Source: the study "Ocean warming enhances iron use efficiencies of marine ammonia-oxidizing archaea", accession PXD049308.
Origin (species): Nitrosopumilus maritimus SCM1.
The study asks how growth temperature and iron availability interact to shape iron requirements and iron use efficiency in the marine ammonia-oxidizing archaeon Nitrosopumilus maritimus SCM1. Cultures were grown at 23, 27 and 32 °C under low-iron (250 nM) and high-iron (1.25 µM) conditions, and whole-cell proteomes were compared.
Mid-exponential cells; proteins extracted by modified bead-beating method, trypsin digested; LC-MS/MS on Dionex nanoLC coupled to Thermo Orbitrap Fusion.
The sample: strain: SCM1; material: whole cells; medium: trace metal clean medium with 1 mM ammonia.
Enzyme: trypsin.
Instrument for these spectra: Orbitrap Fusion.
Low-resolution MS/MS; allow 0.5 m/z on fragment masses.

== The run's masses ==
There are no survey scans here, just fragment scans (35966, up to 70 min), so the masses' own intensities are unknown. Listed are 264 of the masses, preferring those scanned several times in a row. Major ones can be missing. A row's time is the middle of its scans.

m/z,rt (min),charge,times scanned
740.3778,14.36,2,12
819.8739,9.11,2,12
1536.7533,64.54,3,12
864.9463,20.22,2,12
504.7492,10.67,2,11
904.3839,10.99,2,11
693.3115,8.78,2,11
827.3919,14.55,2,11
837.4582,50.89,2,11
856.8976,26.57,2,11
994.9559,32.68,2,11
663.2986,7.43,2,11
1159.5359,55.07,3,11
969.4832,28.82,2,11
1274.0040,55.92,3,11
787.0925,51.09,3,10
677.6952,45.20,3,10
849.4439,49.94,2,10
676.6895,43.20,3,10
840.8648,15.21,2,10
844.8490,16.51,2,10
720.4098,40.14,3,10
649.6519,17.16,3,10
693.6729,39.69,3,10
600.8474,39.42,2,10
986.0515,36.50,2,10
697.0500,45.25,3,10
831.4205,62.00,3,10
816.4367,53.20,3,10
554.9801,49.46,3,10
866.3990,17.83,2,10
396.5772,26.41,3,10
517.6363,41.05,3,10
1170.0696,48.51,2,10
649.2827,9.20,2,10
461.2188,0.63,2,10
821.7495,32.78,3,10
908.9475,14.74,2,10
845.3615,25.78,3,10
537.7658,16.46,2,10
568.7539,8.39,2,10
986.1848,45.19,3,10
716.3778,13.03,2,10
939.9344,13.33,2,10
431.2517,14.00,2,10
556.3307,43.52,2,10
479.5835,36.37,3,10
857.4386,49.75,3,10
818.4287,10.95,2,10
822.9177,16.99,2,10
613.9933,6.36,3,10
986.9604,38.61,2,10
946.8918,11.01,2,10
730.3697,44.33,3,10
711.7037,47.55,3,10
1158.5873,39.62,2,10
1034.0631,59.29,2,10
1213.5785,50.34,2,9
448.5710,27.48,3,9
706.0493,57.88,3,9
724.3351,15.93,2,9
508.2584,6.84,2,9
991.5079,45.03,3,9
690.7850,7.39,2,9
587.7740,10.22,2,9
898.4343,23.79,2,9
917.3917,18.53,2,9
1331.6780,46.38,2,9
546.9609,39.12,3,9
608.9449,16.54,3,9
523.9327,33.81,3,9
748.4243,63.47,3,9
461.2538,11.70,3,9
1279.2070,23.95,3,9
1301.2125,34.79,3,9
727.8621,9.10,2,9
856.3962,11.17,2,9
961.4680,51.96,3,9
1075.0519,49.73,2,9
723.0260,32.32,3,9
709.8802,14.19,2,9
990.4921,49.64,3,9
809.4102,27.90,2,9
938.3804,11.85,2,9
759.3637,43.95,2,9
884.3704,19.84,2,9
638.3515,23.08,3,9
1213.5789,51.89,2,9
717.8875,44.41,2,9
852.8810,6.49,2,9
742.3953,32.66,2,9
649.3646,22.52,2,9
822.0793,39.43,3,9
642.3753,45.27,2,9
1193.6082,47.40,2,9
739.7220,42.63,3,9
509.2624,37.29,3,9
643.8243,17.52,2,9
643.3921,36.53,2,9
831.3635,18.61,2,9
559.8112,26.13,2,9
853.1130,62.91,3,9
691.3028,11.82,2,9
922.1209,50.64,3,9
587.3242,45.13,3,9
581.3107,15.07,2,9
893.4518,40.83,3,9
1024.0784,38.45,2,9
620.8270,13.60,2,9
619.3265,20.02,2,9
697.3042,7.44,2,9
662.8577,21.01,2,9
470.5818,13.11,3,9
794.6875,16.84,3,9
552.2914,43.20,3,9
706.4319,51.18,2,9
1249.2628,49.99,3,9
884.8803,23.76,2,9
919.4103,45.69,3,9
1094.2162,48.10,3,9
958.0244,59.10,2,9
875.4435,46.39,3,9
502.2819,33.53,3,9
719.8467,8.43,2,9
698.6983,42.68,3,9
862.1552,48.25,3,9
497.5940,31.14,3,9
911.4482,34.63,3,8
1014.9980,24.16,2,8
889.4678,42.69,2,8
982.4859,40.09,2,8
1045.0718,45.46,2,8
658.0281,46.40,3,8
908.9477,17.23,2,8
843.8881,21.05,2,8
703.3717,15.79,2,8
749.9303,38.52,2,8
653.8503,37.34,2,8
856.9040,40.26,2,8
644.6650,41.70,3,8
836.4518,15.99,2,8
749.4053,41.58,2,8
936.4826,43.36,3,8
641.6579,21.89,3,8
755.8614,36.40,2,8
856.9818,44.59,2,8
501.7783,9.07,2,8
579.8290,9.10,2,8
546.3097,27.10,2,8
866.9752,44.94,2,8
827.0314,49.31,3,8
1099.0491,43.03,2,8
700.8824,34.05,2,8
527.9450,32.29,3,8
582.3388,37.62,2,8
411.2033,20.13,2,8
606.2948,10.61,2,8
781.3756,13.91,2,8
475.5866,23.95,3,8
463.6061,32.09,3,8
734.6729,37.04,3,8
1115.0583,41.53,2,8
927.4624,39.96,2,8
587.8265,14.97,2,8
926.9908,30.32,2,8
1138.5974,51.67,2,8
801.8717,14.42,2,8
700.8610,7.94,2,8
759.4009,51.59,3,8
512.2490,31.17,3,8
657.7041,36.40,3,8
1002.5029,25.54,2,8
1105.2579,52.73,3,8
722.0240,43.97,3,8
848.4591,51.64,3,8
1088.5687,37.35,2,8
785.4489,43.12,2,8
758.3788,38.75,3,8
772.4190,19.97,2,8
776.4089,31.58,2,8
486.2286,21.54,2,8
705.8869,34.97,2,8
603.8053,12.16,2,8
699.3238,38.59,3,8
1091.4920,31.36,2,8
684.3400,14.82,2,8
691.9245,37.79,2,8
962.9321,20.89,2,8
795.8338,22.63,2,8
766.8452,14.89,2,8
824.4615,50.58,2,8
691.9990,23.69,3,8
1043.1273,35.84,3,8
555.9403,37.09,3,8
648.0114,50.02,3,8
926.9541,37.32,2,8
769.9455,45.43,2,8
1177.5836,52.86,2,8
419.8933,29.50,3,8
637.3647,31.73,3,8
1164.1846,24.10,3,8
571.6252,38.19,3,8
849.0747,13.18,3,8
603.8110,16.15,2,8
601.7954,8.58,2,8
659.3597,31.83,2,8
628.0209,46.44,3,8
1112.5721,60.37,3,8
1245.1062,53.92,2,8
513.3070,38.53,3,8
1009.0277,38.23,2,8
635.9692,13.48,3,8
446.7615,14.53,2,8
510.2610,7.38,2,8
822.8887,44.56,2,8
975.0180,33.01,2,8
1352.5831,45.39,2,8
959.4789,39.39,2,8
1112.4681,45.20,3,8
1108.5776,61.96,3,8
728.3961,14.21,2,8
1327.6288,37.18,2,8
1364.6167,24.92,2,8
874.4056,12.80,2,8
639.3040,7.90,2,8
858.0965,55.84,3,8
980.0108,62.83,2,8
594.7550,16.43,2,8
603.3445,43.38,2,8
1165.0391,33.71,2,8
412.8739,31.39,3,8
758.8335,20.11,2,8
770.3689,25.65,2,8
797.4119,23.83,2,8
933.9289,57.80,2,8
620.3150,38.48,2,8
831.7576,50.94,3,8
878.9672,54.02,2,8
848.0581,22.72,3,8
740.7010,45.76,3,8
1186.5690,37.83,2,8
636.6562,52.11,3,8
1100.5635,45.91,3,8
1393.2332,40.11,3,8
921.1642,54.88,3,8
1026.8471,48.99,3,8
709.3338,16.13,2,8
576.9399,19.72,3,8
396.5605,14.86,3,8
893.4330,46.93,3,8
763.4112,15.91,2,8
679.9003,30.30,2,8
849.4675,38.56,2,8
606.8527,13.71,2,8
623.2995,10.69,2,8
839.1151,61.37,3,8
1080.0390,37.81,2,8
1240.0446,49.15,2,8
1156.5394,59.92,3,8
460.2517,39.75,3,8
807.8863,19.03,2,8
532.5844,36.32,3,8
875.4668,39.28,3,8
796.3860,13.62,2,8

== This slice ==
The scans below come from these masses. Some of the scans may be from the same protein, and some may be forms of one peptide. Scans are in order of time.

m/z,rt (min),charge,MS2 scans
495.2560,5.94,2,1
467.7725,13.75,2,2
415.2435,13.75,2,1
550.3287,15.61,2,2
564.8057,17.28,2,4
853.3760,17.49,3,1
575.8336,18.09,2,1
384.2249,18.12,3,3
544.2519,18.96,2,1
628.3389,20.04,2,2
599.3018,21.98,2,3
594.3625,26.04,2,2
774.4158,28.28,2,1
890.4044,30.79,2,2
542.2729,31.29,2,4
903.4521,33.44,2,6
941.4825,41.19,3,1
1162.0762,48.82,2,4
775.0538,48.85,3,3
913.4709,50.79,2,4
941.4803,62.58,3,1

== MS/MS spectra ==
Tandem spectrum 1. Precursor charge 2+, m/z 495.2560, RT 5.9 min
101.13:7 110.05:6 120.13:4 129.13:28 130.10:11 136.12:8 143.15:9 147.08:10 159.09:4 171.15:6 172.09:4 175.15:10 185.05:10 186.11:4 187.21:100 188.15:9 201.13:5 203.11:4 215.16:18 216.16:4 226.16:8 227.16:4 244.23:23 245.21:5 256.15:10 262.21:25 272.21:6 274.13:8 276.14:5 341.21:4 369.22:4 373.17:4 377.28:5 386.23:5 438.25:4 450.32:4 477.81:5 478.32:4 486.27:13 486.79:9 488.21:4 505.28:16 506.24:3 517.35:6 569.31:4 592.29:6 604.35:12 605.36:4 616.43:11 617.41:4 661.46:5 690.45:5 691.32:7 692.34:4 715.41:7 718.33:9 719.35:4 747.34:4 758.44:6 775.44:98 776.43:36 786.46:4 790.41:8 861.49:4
Fragment ions: y1 (175.15) | y2 (262.21) | y3 (377.28) | y4 (505.28) | y5 (604.35) | y6 (718.33) | y7 (775.44) | b2 (215.16) | b3 (272.21) | b4 (386.23) | y4-NH3 (488.21) | y7-NH3 (758.44) | b4-NH3 (369.22) | a2 (187.21) | a3 or y2-H2O (244.23) | precursor-H2O(2+) (486.27) | y4 13C (506.24) | y5 13C (605.36) | y6 13C (719.35) | y7 13C (776.43)
Proposed peptide: TLGNVQDSR (confidence 99%)
Source protein: Translin (Nmar_0319, A9A431)

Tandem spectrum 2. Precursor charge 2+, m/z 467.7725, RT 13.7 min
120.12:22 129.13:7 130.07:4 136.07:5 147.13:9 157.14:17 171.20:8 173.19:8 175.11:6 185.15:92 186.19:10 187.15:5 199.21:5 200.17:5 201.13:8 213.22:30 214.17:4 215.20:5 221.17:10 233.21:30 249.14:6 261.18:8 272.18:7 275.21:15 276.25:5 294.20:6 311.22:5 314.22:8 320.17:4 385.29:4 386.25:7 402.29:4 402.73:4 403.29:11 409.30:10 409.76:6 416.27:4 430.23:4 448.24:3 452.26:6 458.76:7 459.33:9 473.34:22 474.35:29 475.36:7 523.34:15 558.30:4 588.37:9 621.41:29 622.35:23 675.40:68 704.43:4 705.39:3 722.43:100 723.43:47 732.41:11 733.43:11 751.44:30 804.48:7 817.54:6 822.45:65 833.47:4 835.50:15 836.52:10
Fragment ions: y1 (147.13) | y3 (275.21) | y4 (403.29) | y5 (474.35) | y6 (621.41) | y6(2+) (311.22) | y7 (722.43) | y8 (835.50) | b2 (213.22) | b3 (314.22) | y1-H2O (129.13) | y2-H2O (200.17) | y2-NH3 (201.13) | y4-H2O (385.29) | y4-NH3 (386.25) | y7-H2O (704.43) | y8-H2O (817.54) | y8-H2O(2+) (409.30) | a2 (185.15) | precursor-H2O(2+) (458.76) | F immonium (120.12) | y5 13C (475.36) | y7 13C (723.43) | y8 13C (836.52)
Proposed peptide: VLTFAQGAK (confidence 99%)
Source protein: Pyruvate ferredoxin/flavodoxin oxidoreductase, beta subunit (Nmar_0414, A9A5B1)

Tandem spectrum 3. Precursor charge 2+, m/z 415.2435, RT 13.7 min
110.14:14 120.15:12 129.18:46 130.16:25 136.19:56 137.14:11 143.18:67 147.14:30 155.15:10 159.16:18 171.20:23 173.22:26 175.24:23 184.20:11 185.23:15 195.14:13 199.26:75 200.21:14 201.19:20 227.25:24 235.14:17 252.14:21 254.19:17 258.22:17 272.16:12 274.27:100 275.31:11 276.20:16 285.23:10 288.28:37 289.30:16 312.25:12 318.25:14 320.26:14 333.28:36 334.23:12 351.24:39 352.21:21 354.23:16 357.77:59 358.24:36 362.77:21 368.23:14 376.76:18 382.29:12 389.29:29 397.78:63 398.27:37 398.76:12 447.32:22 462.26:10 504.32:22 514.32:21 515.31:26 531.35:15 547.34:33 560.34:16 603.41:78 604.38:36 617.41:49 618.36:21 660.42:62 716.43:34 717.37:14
Fragment ions: y1 (175.24) | y2 (274.27) | y3 (389.29) | y4 (504.32) | y5 (603.41) | y6 (716.43) | b2 (227.25) | a2 (199.26) | y5 13C (604.38) | y6 13C (717.37)
Proposed peptide: ILVDDVR (confidence 99%)
Source protein: Translin (Nmar_0319, A9A431)

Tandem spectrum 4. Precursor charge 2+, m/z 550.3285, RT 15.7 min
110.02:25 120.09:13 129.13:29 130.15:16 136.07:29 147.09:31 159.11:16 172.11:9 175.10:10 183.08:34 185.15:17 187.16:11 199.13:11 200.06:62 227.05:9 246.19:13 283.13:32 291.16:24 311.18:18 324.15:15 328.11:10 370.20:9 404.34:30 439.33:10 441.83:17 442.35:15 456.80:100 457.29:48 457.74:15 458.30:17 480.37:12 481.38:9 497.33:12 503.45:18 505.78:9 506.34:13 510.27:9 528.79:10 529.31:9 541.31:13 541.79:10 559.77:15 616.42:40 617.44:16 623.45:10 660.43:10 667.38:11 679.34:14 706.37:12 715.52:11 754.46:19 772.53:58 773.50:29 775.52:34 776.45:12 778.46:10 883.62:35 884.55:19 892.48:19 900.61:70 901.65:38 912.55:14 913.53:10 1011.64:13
Fragment ions: y1 (147.09) | y3 (291.16) | y4 (404.34) | y5 (503.45) | y6 (616.42) | y7 (715.52) | y8 (772.53) | y9 (900.61) | b2 (200.06) | b3 (328.11) | y1-H2O (129.13) | y10-NH3 (1011.64) | b2-NH3 (183.08) | b3-NH3 (311.18) | b7-NH3 (679.34) | a2 (172.11) | precursor-H2O(2+) (541.31) | y6 13C (617.44) | y8 13C (773.50) | y9 13C (901.65)
Proposed peptide: AQQGVLVIGSK (confidence 99%)
Source protein: DUF2299 domain-containing protein (Nmar_0791, A9A5H6)

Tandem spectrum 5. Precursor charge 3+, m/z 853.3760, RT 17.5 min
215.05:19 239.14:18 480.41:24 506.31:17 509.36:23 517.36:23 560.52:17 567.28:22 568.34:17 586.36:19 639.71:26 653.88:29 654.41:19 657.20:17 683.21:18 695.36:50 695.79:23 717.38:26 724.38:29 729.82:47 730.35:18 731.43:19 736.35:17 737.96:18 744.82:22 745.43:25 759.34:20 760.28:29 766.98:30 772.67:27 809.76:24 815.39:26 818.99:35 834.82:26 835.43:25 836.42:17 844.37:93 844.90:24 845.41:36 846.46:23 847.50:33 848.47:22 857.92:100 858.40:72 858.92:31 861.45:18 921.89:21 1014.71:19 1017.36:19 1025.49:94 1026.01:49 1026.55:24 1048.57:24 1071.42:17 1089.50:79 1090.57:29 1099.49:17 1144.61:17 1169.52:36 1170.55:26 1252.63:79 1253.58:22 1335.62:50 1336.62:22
Fragment ions: y4 (517.36) | y6 (717.38) | y7 (846.46) | y9 (1089.50) | y10 (1252.63) | y11(2+) (695.36) | y12(2+) (744.82) | y14(2+) (857.92) | y17(2+) (1025.49) | y18(3+) (729.82) | b4 (509.36) | b7 (844.37) | b10 (1169.52) | b11(2+) (653.88) | b18(2+) or y9-H2O (1071.42) | precursor-H2O(3+) (847.50) | y9 13C (1090.57) | b10 13C (1170.55) | y10 13C (1253.58)
Proposed peptide: LEEHGYDPEVHYNEEAEVNER (confidence 99%)
Source protein: Pyruvate ferredoxin/flavodoxin oxidoreductase, beta subunit (Nmar_0414, A9A5B1)

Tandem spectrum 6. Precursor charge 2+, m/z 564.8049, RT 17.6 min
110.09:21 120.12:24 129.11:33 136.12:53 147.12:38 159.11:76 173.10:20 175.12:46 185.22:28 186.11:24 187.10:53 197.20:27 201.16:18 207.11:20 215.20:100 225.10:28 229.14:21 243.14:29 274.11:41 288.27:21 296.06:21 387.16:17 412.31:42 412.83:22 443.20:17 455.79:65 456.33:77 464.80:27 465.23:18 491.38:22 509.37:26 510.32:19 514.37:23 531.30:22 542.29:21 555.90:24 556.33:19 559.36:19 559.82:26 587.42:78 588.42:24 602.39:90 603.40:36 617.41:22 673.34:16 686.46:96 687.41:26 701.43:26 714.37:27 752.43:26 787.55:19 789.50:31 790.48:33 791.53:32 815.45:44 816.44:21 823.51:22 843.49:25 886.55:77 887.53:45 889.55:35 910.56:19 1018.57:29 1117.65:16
Fragment ions: y1 (175.12) | y2 (288.27) | y4 (456.33) | y5 (587.42) | y6 (686.46) | y7 (823.51) | y7(2+) (412.31) | y8 (910.56) | y8(2+) (455.79) | y9(2+) (491.38) | b4 (443.20) | b5 (542.29) | b6 (673.34) | b2-H2O (201.16) | b7-H2O (752.43) | precursor-H2O(2+) (555.90) | H immonium (110.09) | y5 13C (588.42) | y6 13C (687.41)
Proposed peptide: FASHVMPALR (confidence 99%)
Source protein: Luciferase family protein (Nmar_1109, A9A4M7)

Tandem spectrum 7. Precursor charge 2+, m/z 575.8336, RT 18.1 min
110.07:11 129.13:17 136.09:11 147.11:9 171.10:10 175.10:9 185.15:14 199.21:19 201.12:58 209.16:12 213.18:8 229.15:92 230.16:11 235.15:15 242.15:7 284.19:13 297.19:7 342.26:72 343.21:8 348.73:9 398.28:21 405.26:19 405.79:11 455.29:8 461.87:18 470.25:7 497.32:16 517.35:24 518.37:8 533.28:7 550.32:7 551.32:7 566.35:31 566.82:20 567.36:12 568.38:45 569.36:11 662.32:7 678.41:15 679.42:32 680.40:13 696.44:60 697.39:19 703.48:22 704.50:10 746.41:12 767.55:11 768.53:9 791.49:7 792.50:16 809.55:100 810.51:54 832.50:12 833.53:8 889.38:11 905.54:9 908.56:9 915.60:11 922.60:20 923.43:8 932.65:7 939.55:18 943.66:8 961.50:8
Fragment ions: y1 (147.11) | y2 (284.19) | y3 (398.28) | y4 (497.32) | y5 (568.38) | y6 (696.44) | y6(2+) (348.73) | y7 (809.55) | y7(2+) (405.26) | y8 (922.60) | y8(2+) (461.87) | b2 (229.15) | b3 (342.26) | b4 (455.29) | y1-H2O (129.13) | y5-H2O (550.32) | y5-NH3 (551.32) | y6-NH3 (679.42) | y7-H2O (791.49) | y7-NH3 (792.50) | y8-NH3 (905.54) | a2 (201.12) | precursor-H2O(2+) (566.82) | H immonium (110.07) | y5 13C (569.36) | y6-NH3 13C (680.40) | y6 13C (697.39) | y7 13C (810.51) | y8 13C (923.43)
Proposed peptide: DLIIQAVNHK (confidence 99%)
Source protein: Pyruvate ferredoxin/flavodoxin oxidoreductase, beta subunit (Nmar_0414, A9A5B1)

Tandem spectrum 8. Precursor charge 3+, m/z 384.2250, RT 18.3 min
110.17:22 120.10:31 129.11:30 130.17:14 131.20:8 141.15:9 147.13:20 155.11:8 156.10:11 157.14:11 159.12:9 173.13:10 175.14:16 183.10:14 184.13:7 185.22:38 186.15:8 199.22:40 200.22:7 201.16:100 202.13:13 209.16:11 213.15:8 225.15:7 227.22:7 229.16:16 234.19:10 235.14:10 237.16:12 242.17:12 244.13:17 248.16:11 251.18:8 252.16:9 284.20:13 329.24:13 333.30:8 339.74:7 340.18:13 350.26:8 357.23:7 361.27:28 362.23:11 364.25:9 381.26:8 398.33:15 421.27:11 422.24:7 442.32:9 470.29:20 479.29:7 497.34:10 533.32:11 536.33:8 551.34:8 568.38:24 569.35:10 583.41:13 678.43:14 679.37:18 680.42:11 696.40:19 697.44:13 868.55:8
Same neutral mass as scan 7, at another charge and at about the same time. Recurring here: that scan's b2, y1, y2, y3, y4, y5 and y6.
Fragment ions: y1 (147.13) | y2 (284.20) | y3 (398.33) | y4 (497.34) | y5 (568.38) | y6 (696.40) | b2 (229.16) | b5 (583.41) | y1-H2O (129.11) | y3-NH3 (381.26) | y4-H2O (479.29) | y5-NH3 (551.34) | y6-NH3 (679.37) | y6-H2O(2+) (339.74) | a2 (201.16) | H immonium (110.17) | y5 13C (569.35) | y6-NH3 13C (680.42)
Proposed peptide: DLIIQAVNHK (confidence 99%)
Source protein: Pyruvate ferredoxin/flavodoxin oxidoreductase, beta subunit (Nmar_0414, A9A5B1)

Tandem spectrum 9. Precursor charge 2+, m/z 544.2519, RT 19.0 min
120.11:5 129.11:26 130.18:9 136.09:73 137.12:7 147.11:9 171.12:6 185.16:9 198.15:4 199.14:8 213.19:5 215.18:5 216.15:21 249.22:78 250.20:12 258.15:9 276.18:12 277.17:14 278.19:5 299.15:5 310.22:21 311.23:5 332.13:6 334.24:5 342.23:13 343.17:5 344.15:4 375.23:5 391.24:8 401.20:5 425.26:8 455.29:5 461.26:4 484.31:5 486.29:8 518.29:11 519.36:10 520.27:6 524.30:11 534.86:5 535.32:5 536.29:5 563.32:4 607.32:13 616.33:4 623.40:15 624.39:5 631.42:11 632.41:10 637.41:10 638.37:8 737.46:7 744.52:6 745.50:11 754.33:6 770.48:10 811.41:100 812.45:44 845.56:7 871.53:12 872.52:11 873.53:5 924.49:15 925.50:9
Fragment ions: y1 (147.11) | y2 (276.18) | y3 (391.24) | y5 (607.32) | y6 (754.33) | y7 (811.41) | y8 (924.49) | b2 (277.17) | b3 (334.24) | y1-H2O (129.11) | y2-H2O (258.15) | a2 (249.22) | precursor-H2O(2+) (535.32) | F immonium (120.11) | y8 13C (925.50)
Proposed peptide: YLGFSEDEK (confidence 99%)
Source protein: DUF2299 domain-containing protein (Nmar_0791, A9A5H6)

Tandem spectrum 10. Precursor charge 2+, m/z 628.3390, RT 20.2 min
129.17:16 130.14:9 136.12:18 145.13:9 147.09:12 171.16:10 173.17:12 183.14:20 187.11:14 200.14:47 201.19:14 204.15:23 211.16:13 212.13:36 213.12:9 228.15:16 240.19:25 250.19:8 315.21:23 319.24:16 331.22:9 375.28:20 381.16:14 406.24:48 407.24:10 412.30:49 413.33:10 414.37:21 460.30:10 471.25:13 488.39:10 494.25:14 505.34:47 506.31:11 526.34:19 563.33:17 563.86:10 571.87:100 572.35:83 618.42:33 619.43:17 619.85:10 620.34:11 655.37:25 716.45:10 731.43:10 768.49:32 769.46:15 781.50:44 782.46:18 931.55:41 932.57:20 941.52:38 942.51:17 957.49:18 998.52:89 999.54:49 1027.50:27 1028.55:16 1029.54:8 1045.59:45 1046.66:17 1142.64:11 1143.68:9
Fragment ions: y1 (147.09) | y3 (315.21) | y4 (412.30) | y5 (526.34) | y6 (655.37) | y7 (768.49) | y8 (931.55) | y9 (1045.59) | y10 (1142.64) | y10(2+) (571.87) | b2 (211.16) | b4 (488.39) | b8 (941.52) | y1-H2O (129.17) | y2-H2O (200.14) | b4-NH3 (471.25) | a2 (183.14) | a4 (460.30) | Y immonium (136.12) | y4 13C (413.33) | y7 13C (769.46) | y8 13C (932.57) | b8 13C (942.51) | y9 13C (1046.66) | y10 13C (1143.68)
Proposed peptide: IPNYLENPPAK (confidence 99%)
Source protein: Pyruvate ferredoxin/flavodoxin oxidoreductase, beta subunit (Nmar_0414, A9A5B1)

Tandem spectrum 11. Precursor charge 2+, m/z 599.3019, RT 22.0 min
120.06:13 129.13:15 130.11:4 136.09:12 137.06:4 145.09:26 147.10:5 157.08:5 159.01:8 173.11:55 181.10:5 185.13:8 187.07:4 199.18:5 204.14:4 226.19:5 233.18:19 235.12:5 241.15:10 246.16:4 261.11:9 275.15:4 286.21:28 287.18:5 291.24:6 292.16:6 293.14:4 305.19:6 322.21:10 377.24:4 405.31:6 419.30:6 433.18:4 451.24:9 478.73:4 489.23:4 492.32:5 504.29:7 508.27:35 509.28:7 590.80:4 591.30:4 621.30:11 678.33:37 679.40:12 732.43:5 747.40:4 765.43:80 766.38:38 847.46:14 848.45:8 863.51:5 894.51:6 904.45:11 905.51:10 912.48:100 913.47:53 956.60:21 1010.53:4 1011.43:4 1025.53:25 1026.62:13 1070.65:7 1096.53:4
Fragment ions: y1 (147.10) | y2 (204.14) | y3 (291.24) | y4 (451.24) | y5 (508.27) | y6 (621.30) | y7 (678.33) | y8 (765.43) | y9 (912.48) | y10 (1025.53) | y11 (1096.53) | b2 (173.11) | b3 (286.21) | y1-H2O (129.13) | y2-NH3 (187.07) | y9-H2O (894.51) | a2 (145.09) | a4 (405.31) | a5 (492.32) | F immonium (120.06) | y5 13C (509.28) | y7 13C (679.40) | y8 13C (766.38) | y9 13C (913.47) | y10 13C (1026.62)
Proposed peptide: TAIFSGIGC(+57.02)SGK (confidence 99%)
Source protein: Pyruvate ferredoxin/flavodoxin oxidoreductase, beta subunit (Nmar_0414, A9A5B1)

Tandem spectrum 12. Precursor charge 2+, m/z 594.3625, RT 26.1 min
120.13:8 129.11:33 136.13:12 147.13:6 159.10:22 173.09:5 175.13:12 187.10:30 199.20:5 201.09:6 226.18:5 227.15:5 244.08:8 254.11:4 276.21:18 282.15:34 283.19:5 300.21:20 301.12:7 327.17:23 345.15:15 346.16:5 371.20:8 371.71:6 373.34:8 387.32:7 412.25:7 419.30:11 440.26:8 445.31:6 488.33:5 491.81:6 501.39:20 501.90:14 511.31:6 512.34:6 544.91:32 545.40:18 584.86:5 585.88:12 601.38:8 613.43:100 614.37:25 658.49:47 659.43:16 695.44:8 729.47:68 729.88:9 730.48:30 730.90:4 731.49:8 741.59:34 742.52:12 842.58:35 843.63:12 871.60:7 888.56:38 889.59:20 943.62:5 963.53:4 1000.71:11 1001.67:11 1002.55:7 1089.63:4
Fragment ions: y1 (175.13) | y3 (387.32) | y5 (613.43) | y6 (741.59) | y6(2+) (371.20) | y7 (888.56) | y8 (1001.67) | y8(2+) (501.39) | y9(2+) (544.91) | b2 (187.10) | b3 (300.21) | y7-NH3 (871.60) | b3-H2O (282.15) | a2 (159.10) | a4 (419.30) | F immonium (120.13) | y5 13C (614.37) | y6 13C (742.52) | y7 13C (889.59) | y8 13C (1002.55)
Proposed peptide: VSLFKPEVLR (confidence 99%)
Source protein: Luciferase family protein (Nmar_1109, A9A4M7)

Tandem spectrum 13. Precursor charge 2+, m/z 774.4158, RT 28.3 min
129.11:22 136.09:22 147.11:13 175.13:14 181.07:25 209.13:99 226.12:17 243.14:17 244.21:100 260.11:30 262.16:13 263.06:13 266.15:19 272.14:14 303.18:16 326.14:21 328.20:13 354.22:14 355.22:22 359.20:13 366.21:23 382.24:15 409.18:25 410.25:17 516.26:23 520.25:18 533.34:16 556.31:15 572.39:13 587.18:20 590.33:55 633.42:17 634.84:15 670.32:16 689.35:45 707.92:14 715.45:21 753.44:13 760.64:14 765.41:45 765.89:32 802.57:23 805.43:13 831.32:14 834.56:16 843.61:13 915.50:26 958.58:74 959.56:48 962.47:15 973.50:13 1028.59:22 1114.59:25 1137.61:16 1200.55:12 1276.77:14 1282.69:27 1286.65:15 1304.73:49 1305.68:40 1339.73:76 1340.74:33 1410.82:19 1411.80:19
Fragment ions: y1 (147.11) | y2 (244.21) | y4 (520.25) | y5 (633.42) | y8 (958.58) | y10 (1114.59) | y12 (1282.69) | y13 (1339.73) | y14 (1410.82) | b2 (209.13) | b3 (266.15) | b7 (590.33) | b10 (915.50) | b11 (1028.59) | b13 (1304.73) | y1-H2O (129.11) | y2-H2O (226.12) | y3-H2O (355.22) | b7-H2O (572.39) | b13-H2O (1286.65) | a2 (181.07) | y13(2+) or b8-NH3 (670.32) | precursor-H2O(2+) (765.41) | y8 13C (959.56) | b13 13C (1305.68) | y13 13C (1340.74) | y14 13C (1411.80)
Proposed peptide: HAGPAGVPVEIFEPK (confidence 99%)
Source protein: DUF2299 domain-containing protein (Nmar_0791, A9A5H6)

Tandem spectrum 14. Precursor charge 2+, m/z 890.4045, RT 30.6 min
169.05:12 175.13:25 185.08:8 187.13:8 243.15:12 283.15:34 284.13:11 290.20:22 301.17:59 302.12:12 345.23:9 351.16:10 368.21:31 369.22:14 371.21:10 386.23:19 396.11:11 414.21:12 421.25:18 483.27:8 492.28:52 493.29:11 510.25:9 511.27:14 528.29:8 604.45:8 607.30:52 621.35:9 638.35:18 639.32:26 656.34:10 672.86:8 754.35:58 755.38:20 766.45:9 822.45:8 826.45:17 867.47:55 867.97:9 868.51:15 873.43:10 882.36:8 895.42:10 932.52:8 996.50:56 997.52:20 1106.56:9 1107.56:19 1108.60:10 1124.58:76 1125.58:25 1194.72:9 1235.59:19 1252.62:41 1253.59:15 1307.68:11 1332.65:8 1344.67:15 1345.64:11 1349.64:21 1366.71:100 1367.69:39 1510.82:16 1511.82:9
Fragment ions: y1 (175.13) | y2 (290.20) | y3 (421.25) | y4 (492.28) | y5 (607.30) | y6 (754.35) | y7 (867.47) | y8 (996.50) | y9 (1124.58) | y10 (1252.62) | y11 (1366.71) | b2 (187.13) | b3 (301.17) | b4 (414.21) | b5 (528.29) | b6 (656.34) | y9-H2O (1106.56) | y9-NH3 (1107.56) | y10-NH3 (1235.59) | y11-NH3 (1349.64) | b2-H2O (169.05) | b3-H2O (283.15) | b5-H2O (510.25) | b5-NH3 (511.27) | b6-H2O (638.35) | b6-NH3 (639.32) | b7-H2O (766.45) | b8-H2O (895.42) | a4 (386.23) | y4 13C (493.29) | y6 13C (755.38) | y8 13C (997.52) | y9-NH3 13C (1108.60) | y9 13C (1125.58) | y10 13C (1253.59) | y11 13C (1367.69)
Proposed peptide: EGNINQQELFDAMDR (confidence 99%)
Source protein: DUF2299 domain-containing protein (Nmar_0791, A9A5H6)

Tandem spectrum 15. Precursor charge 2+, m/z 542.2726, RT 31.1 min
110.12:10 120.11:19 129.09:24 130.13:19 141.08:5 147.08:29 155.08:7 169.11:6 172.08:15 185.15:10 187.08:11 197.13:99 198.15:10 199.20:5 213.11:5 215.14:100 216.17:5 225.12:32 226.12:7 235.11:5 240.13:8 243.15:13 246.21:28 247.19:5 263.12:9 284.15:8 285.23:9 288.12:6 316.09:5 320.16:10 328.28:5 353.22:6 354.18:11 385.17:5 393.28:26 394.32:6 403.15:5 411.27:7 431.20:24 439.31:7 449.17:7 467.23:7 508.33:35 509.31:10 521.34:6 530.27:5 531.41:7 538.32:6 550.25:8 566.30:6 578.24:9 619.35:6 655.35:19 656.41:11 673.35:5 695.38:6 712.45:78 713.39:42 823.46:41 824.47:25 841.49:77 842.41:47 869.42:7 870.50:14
Fragment ions: y1 (147.08) | y2 (246.21) | y3 (393.28) | y4 (508.33) | y5 (655.35) | y5(2+) (328.28) | y6 (712.45) | y7 (841.49) | b2 (243.15) | y1-H2O (129.09) | y6-NH3 (695.38) | b2-H2O (225.12) | b3-H2O (354.18) | b4-H2O (411.27) | b6-H2O (673.35) | a2 (215.14) | F immonium (120.11) | y3 13C (394.32) | y4 13C (509.31) | y6 13C (713.39) | y7 13C (842.41)
Proposed peptide: EIEGFDFVK (confidence 99%)
Source protein: Luciferase family protein (Nmar_1109, A9A4M7)

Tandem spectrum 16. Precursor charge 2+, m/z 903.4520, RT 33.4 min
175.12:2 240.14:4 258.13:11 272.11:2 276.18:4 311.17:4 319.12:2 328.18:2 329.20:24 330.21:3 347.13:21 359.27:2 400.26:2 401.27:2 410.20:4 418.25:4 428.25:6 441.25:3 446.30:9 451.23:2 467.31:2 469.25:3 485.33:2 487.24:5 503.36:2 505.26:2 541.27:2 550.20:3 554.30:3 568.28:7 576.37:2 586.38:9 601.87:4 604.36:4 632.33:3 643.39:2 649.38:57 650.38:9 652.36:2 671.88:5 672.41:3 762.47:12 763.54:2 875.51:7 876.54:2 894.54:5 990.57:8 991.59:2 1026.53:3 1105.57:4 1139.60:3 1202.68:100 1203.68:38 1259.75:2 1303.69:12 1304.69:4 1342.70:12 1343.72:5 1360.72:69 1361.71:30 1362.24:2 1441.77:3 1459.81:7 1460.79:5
Fragment ions: y3 (451.23) | y5 (649.38) | y6 (762.47) | y7 (875.51) | y8 (990.57) | y9 (1105.57) | y10 (1202.68) | y10(2+) (601.87) | y11 (1303.69) | y11(2+) (652.36) | y12 (1360.72) | y13 (1459.81) | b3 (276.18) | b4 (347.13) | b5 (446.30) | b6 (503.36) | b7 (604.36) | y5-NH3 (632.33) | y11-H2O(2+) (643.39) | y12-H2O (1342.70) | y12-H2O(2+) (671.88) | y13-H2O (1441.77) | b3-H2O (258.13) | b4-H2O (329.20) | b5-H2O (428.25) | b6-H2O (485.33) | b7-H2O (586.38) | b11-H2O (1026.53) | b12-H2O (1139.60) | a5 (418.25) | a7 (576.37) | precursor-H2O(2+) (894.54) | y5 13C (650.38) | y6 13C (763.54) | y7 13C (876.54) | y8 13C (991.59) | y10 13C (1203.68) | y11 13C (1304.69) | y12 13C (1361.71) | y13 13C (1460.79)
Proposed peptide: SSTAVGTPDDIIPTFER (confidence 99%)
Source protein: Luciferase family protein (Nmar_1109, A9A4M7)

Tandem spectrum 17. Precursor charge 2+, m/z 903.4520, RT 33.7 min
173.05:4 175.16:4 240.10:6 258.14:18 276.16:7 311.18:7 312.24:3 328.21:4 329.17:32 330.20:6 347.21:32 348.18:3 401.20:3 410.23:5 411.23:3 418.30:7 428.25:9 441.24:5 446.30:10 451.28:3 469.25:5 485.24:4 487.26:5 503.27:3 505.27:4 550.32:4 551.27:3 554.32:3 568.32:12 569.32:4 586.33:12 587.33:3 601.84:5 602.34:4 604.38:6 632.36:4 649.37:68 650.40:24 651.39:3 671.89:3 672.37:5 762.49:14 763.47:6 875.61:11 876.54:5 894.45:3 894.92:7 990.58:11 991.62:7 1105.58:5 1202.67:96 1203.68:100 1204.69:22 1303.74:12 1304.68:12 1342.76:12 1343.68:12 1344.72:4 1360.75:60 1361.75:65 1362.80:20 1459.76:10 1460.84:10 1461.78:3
Same precursor as scan 16 and at about the same time. Shared peaks include scan 16's y7, y8, y9, y10, y10(2+), y11, y12 and y13.
Fragment ions: y3 (451.28) | y5 (649.37) | y6 (762.49) | y7 (875.61) | y8 (990.58) | y9 (1105.58) | y10 (1202.67) | y10(2+) (601.84) | y11 (1303.74) | y12 (1360.75) | y13 (1459.76) | b3 (276.16) | b4 (347.21) | b5 (446.30) | b6 (503.27) | b7 (604.38) | y5-NH3 (632.36) | y12-H2O (1342.76) | y12-NH3 (1343.68) | b3-H2O (258.14) | b4-H2O (329.17) | b5-H2O (428.25) | b6-H2O (485.24) | b7-H2O (586.33) | a5 (418.30) | precursor-H2O(2+) (894.45) | y5 13C (650.40) | y6 13C (763.47) | y7 13C (876.54) | y8 13C (991.62) | y11 13C (1304.68) | y12-NH3 13C (1344.72) | y13 13C (1460.84)
Proposed peptide: SSTAVGTPDDIIPTFER (confidence 99%)
Source protein: Luciferase family protein (Nmar_1109, A9A4M7)

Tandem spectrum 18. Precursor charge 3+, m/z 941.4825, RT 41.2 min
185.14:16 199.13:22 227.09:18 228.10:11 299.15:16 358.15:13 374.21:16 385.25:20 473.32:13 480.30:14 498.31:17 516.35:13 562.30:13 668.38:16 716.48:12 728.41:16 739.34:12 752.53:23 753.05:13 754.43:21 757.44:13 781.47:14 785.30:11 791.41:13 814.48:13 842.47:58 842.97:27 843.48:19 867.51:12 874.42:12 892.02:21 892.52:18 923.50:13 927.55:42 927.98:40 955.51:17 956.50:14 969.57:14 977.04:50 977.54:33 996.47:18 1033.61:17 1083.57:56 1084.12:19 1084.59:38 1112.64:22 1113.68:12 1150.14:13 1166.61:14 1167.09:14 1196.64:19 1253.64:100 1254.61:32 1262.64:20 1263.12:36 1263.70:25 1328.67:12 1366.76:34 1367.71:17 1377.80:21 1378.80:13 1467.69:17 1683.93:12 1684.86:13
Fragment ions: y4 (374.21) | y5 (473.32) | y8 (814.48) | y12 (1112.64) | y17(2+) (785.30) | y19 (1683.93) | y19(3+) (562.30) | y20(2+) (892.02) | y21(2+) (927.55) | y22(2+) (977.04) | y24(2+) (1084.12) | y27(2+) (1263.12) | b2 (185.14) | b3 (299.15) | b12 (1196.64) | b13 (1253.64) | y9-H2O (867.51) | b25-H2O(2+) (1166.61) | b7-H2O or y7-H2O (739.34) | y7 or b7 (757.44) | y19(2+) or y27(3+) (842.47) | b9 or b21(2+) (969.57) | y23(2+) or b23(2+) (1033.61) | y12 13C (1113.68) | b13 13C (1254.61) | y19 13C (1684.86)
Proposed peptide: IANPEMTIVAVGGDGDGLGIGAGHFVAAGR (confidence 90%)
Source protein: Pyruvate ferredoxin/flavodoxin oxidoreductase, beta subunit (Nmar_0414, A9A5B1)

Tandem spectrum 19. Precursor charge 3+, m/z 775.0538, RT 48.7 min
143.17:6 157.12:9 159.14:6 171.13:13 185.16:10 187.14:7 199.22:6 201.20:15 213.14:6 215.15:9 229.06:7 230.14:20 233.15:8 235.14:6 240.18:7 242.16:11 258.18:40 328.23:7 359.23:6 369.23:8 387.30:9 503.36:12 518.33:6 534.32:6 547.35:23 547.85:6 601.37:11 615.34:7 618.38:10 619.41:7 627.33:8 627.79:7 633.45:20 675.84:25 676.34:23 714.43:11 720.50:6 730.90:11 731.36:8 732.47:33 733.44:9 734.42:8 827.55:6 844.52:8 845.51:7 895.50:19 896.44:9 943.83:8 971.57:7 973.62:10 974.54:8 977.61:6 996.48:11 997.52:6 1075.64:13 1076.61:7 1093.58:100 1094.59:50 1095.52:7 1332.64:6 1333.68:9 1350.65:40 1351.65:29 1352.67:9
Fragment ions: y4 (503.36) | y5 (618.38) | y7 (895.50) | y8 (996.48) | y9 (1093.58) | y9(2+) (547.35) | y10(2+) (627.33) | y11 (1350.65) | y11(2+) (675.84) | b2 (171.13) | b3 (258.18) | b5 (518.33) | b6 (633.45) | b9 (973.62) | y1-H2O (157.12) | y5-NH3 (601.37) | y11-H2O (1332.64) | y11-NH3 (1333.68) | y12-H2O(2+) (730.90) | b3-H2O (240.18) | b4-H2O (387.30) | b6-H2O (615.34) | b8-H2O (827.55) | b15-H2O(2+) (844.52) | a2 (143.17) | a3 (230.14) | b7-H2O or y6-H2O (714.43) | y6 or b7 (732.47) | y7 13C (896.44) | y8 13C (997.52) | y9 13C (1094.59) | y11 13C (1351.65)
Proposed peptide: GLSFLDVLQPC(+57.02)PTYNDLNTR (confidence 99%)
Source protein: Pyruvate ferredoxin/flavodoxin oxidoreductase, beta subunit (Nmar_0414, A9A5B1)

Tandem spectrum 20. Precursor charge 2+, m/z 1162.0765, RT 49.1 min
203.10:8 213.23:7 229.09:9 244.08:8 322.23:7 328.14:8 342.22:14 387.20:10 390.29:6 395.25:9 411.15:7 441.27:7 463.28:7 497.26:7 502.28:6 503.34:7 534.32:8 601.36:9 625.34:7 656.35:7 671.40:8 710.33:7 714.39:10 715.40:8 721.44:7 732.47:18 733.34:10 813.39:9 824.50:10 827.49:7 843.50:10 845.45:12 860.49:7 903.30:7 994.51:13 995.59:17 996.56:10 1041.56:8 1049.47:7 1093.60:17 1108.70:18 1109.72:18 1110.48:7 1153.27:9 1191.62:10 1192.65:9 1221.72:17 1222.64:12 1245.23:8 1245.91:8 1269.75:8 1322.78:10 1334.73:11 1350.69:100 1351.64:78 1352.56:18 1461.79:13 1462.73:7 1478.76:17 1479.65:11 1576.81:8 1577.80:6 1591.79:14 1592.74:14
The same neutral mass as scan 19, in a different charge state and at about the same time. Recurring here: scan 19's y4, y8, y9 and y11.
Fragment ions: y3 (390.29) | y4 (503.34) | y8 (996.56) | y9 (1093.60) | y11 (1350.69) | y12 (1478.76) | y13 (1591.79) | b8 (845.45) | y5-NH3 (601.36) | y12-NH3 (1461.79) | b4-H2O (387.20) | b8-H2O (827.49) | y6-H2O or b7-H2O (714.39) | y6 or b7 (732.47) | precursor-H2O(2+) (1153.27) | y11 13C (1351.64) | y12-NH3 13C (1462.73) | y12 13C (1479.65) | y13 13C (1592.74)
Proposed peptide: GLSFLDVLQPC(+57.02)PTYNDLNTR (confidence 90%)
Source protein: Pyruvate ferredoxin/flavodoxin oxidoreductase, beta subunit (Nmar_0414, A9A5B1)

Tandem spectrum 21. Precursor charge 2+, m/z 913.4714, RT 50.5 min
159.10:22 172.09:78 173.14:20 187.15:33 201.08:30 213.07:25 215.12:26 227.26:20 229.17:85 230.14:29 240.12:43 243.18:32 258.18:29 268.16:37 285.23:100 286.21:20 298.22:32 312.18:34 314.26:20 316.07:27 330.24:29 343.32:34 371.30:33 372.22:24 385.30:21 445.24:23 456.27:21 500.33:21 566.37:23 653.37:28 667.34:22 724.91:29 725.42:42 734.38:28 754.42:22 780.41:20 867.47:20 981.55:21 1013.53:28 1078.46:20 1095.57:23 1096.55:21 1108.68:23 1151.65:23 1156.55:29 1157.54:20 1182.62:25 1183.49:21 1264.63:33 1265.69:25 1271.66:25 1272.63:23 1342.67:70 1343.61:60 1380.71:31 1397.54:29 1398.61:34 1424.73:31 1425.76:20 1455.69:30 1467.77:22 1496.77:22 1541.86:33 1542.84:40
Fragment ions: y14 (1541.86) | b2 (172.09) | b3 (285.23) | b11 (1151.65) | b12 (1264.63) | b3-NH3 (268.16) | b12 13C (1265.69) | y14 13C (1542.84)
Proposed peptide: NGISNTNISHILDSLEV (confidence 90%)
Source protein: Pyruvate ferredoxin/flavodoxin oxidoreductase, beta subunit (Nmar_0414, A9A5B1)

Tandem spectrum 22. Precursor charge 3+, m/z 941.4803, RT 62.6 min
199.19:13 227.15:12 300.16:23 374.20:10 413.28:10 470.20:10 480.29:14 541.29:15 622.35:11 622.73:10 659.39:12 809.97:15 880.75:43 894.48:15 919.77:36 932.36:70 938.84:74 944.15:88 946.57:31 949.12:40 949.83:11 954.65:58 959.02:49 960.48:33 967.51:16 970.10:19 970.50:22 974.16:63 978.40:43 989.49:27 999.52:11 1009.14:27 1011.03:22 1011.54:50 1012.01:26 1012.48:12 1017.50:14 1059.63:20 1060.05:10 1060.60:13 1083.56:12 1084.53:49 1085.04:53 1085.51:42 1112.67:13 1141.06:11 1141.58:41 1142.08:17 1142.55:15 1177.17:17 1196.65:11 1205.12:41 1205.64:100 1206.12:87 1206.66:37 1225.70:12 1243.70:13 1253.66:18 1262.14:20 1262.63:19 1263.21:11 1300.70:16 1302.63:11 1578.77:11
The same precursor as scan 18, but 21 min later. The peaks in common include that scan's b12, b13, y4, y12, y24(2+) and y27(2+).
Fragment ions: y4 (374.20) | y12 (1112.67) | y13 (1225.70) | y24(2+) (1084.53) | y26(3+) (809.97) | y27(2+) (1262.63) | b12 (1196.65) | b13 (1253.66) | b21-H2O(2+) (960.48)
Proposed peptide: IANPEMTIVAVGGDGDGLGIGAGHFVAAGR (confidence 60%)
Source protein: Pyruvate ferredoxin/flavodoxin oxidoreductase, beta subunit (Nmar_0414, A9A5B1), if the peptide is right

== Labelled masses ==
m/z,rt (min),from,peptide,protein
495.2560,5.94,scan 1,TLGNVQDSR,Translin (A9A431)
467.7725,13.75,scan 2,VLTFAQGAK,"Pyruvate ferredoxin/flavodoxin oxidoreductase, beta subunit (A9A5B1)"
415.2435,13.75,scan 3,ILVDDVR,Translin (A9A431)
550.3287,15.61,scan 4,AQQGVLVIGSK,DUF2299 domain-containing protein (A9A5H6)
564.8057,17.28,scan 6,FASHVMPALR,Luciferase family protein (A9A4M7)
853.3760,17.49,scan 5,LEEHGYDPEVHYNEEAEVNER,"Pyruvate ferredoxin/flavodoxin oxidoreductase, beta subunit (A9A5B1)"
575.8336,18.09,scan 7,DLIIQAVNHK,"Pyruvate ferredoxin/flavodoxin oxidoreductase, beta subunit (A9A5B1)"
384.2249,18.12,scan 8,DLIIQAVNHK,"Pyruvate ferredoxin/flavodoxin oxidoreductase, beta subunit (A9A5B1)"
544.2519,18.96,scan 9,YLGFSEDEK,DUF2299 domain-containing protein (A9A5H6)
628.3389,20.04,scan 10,IPNYLENPPAK,"Pyruvate ferredoxin/flavodoxin oxidoreductase, beta subunit (A9A5B1)"
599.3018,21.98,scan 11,TAIFSGIGC(+57.02)SGK,"Pyruvate ferredoxin/flavodoxin oxidoreductase, beta subunit (A9A5B1)"
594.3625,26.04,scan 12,VSLFKPEVLR,Luciferase family protein (A9A4M7)
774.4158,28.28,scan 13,HAGPAGVPVEIFEPK,DUF2299 domain-containing protein (A9A5H6)
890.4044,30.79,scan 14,EGNINQQELFDAMDR,DUF2299 domain-containing protein (A9A5H6)
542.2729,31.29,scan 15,EIEGFDFVK,Luciferase family protein (A9A4M7)
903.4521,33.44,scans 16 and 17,SSTAVGTPDDIIPTFER,Luciferase family protein (A9A4M7)
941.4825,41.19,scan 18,IANPEMTIVAVGGDGDGLGIGAGHFVAAGR,"Pyruvate ferredoxin/flavodoxin oxidoreductase, beta subunit (A9A5B1)"
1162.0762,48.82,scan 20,GLSFLDVLQPC(+57.02)PTYNDLNTR,"Pyruvate ferredoxin/flavodoxin oxidoreductase, beta subunit (A9A5B1)"
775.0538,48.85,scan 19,GLSFLDVLQPC(+57.02)PTYNDLNTR,"Pyruvate ferredoxin/flavodoxin oxidoreductase, beta subunit (A9A5B1)"
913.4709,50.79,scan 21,NGISNTNISHILDSLEV,"Pyruvate ferredoxin/flavodoxin oxidoreductase, beta subunit (A9A5B1)"
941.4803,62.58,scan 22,IANPEMTIVAVGGDGDGLGIGAGHFVAAGR (uncertain),"Pyruvate ferredoxin/flavodoxin oxidoreductase, beta subunit (A9A5B1), if the peptide is right"

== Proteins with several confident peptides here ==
- Scans 1 and 3: 2 peptides of Translin (Nmar_0319, A9A431). These scans cover residues 16-24 and 177-183 of its 204 residues.
- Scans 2, 5, 7, 8, 10, 11, 18, 19, 20 and 21: 8 peptides of Pyruvate ferredoxin/flavodoxin oxidoreductase, beta subunit (Nmar_0414, A9A5B1). These scans cover residues 43-54, 71-109, 180-209, 231-251, 288-298 and 304-320 of its 320 residues. Scan 22 may belong here too.
- Scans 4, 9, 13 and 14: 4 peptides of DUF2299 domain-containing protein (Nmar_0791, A9A5H6). These scans cover residues 37-62, 73-81 and 119-133 of its 149 residues.
- Scans 6, 12, 15, 16 and 17: 4 peptides of Luciferase family protein (Nmar_1109, A9A4M7). These scans cover residues 260-269, 275-283, 313-329 and 354-363 of its 368 residues.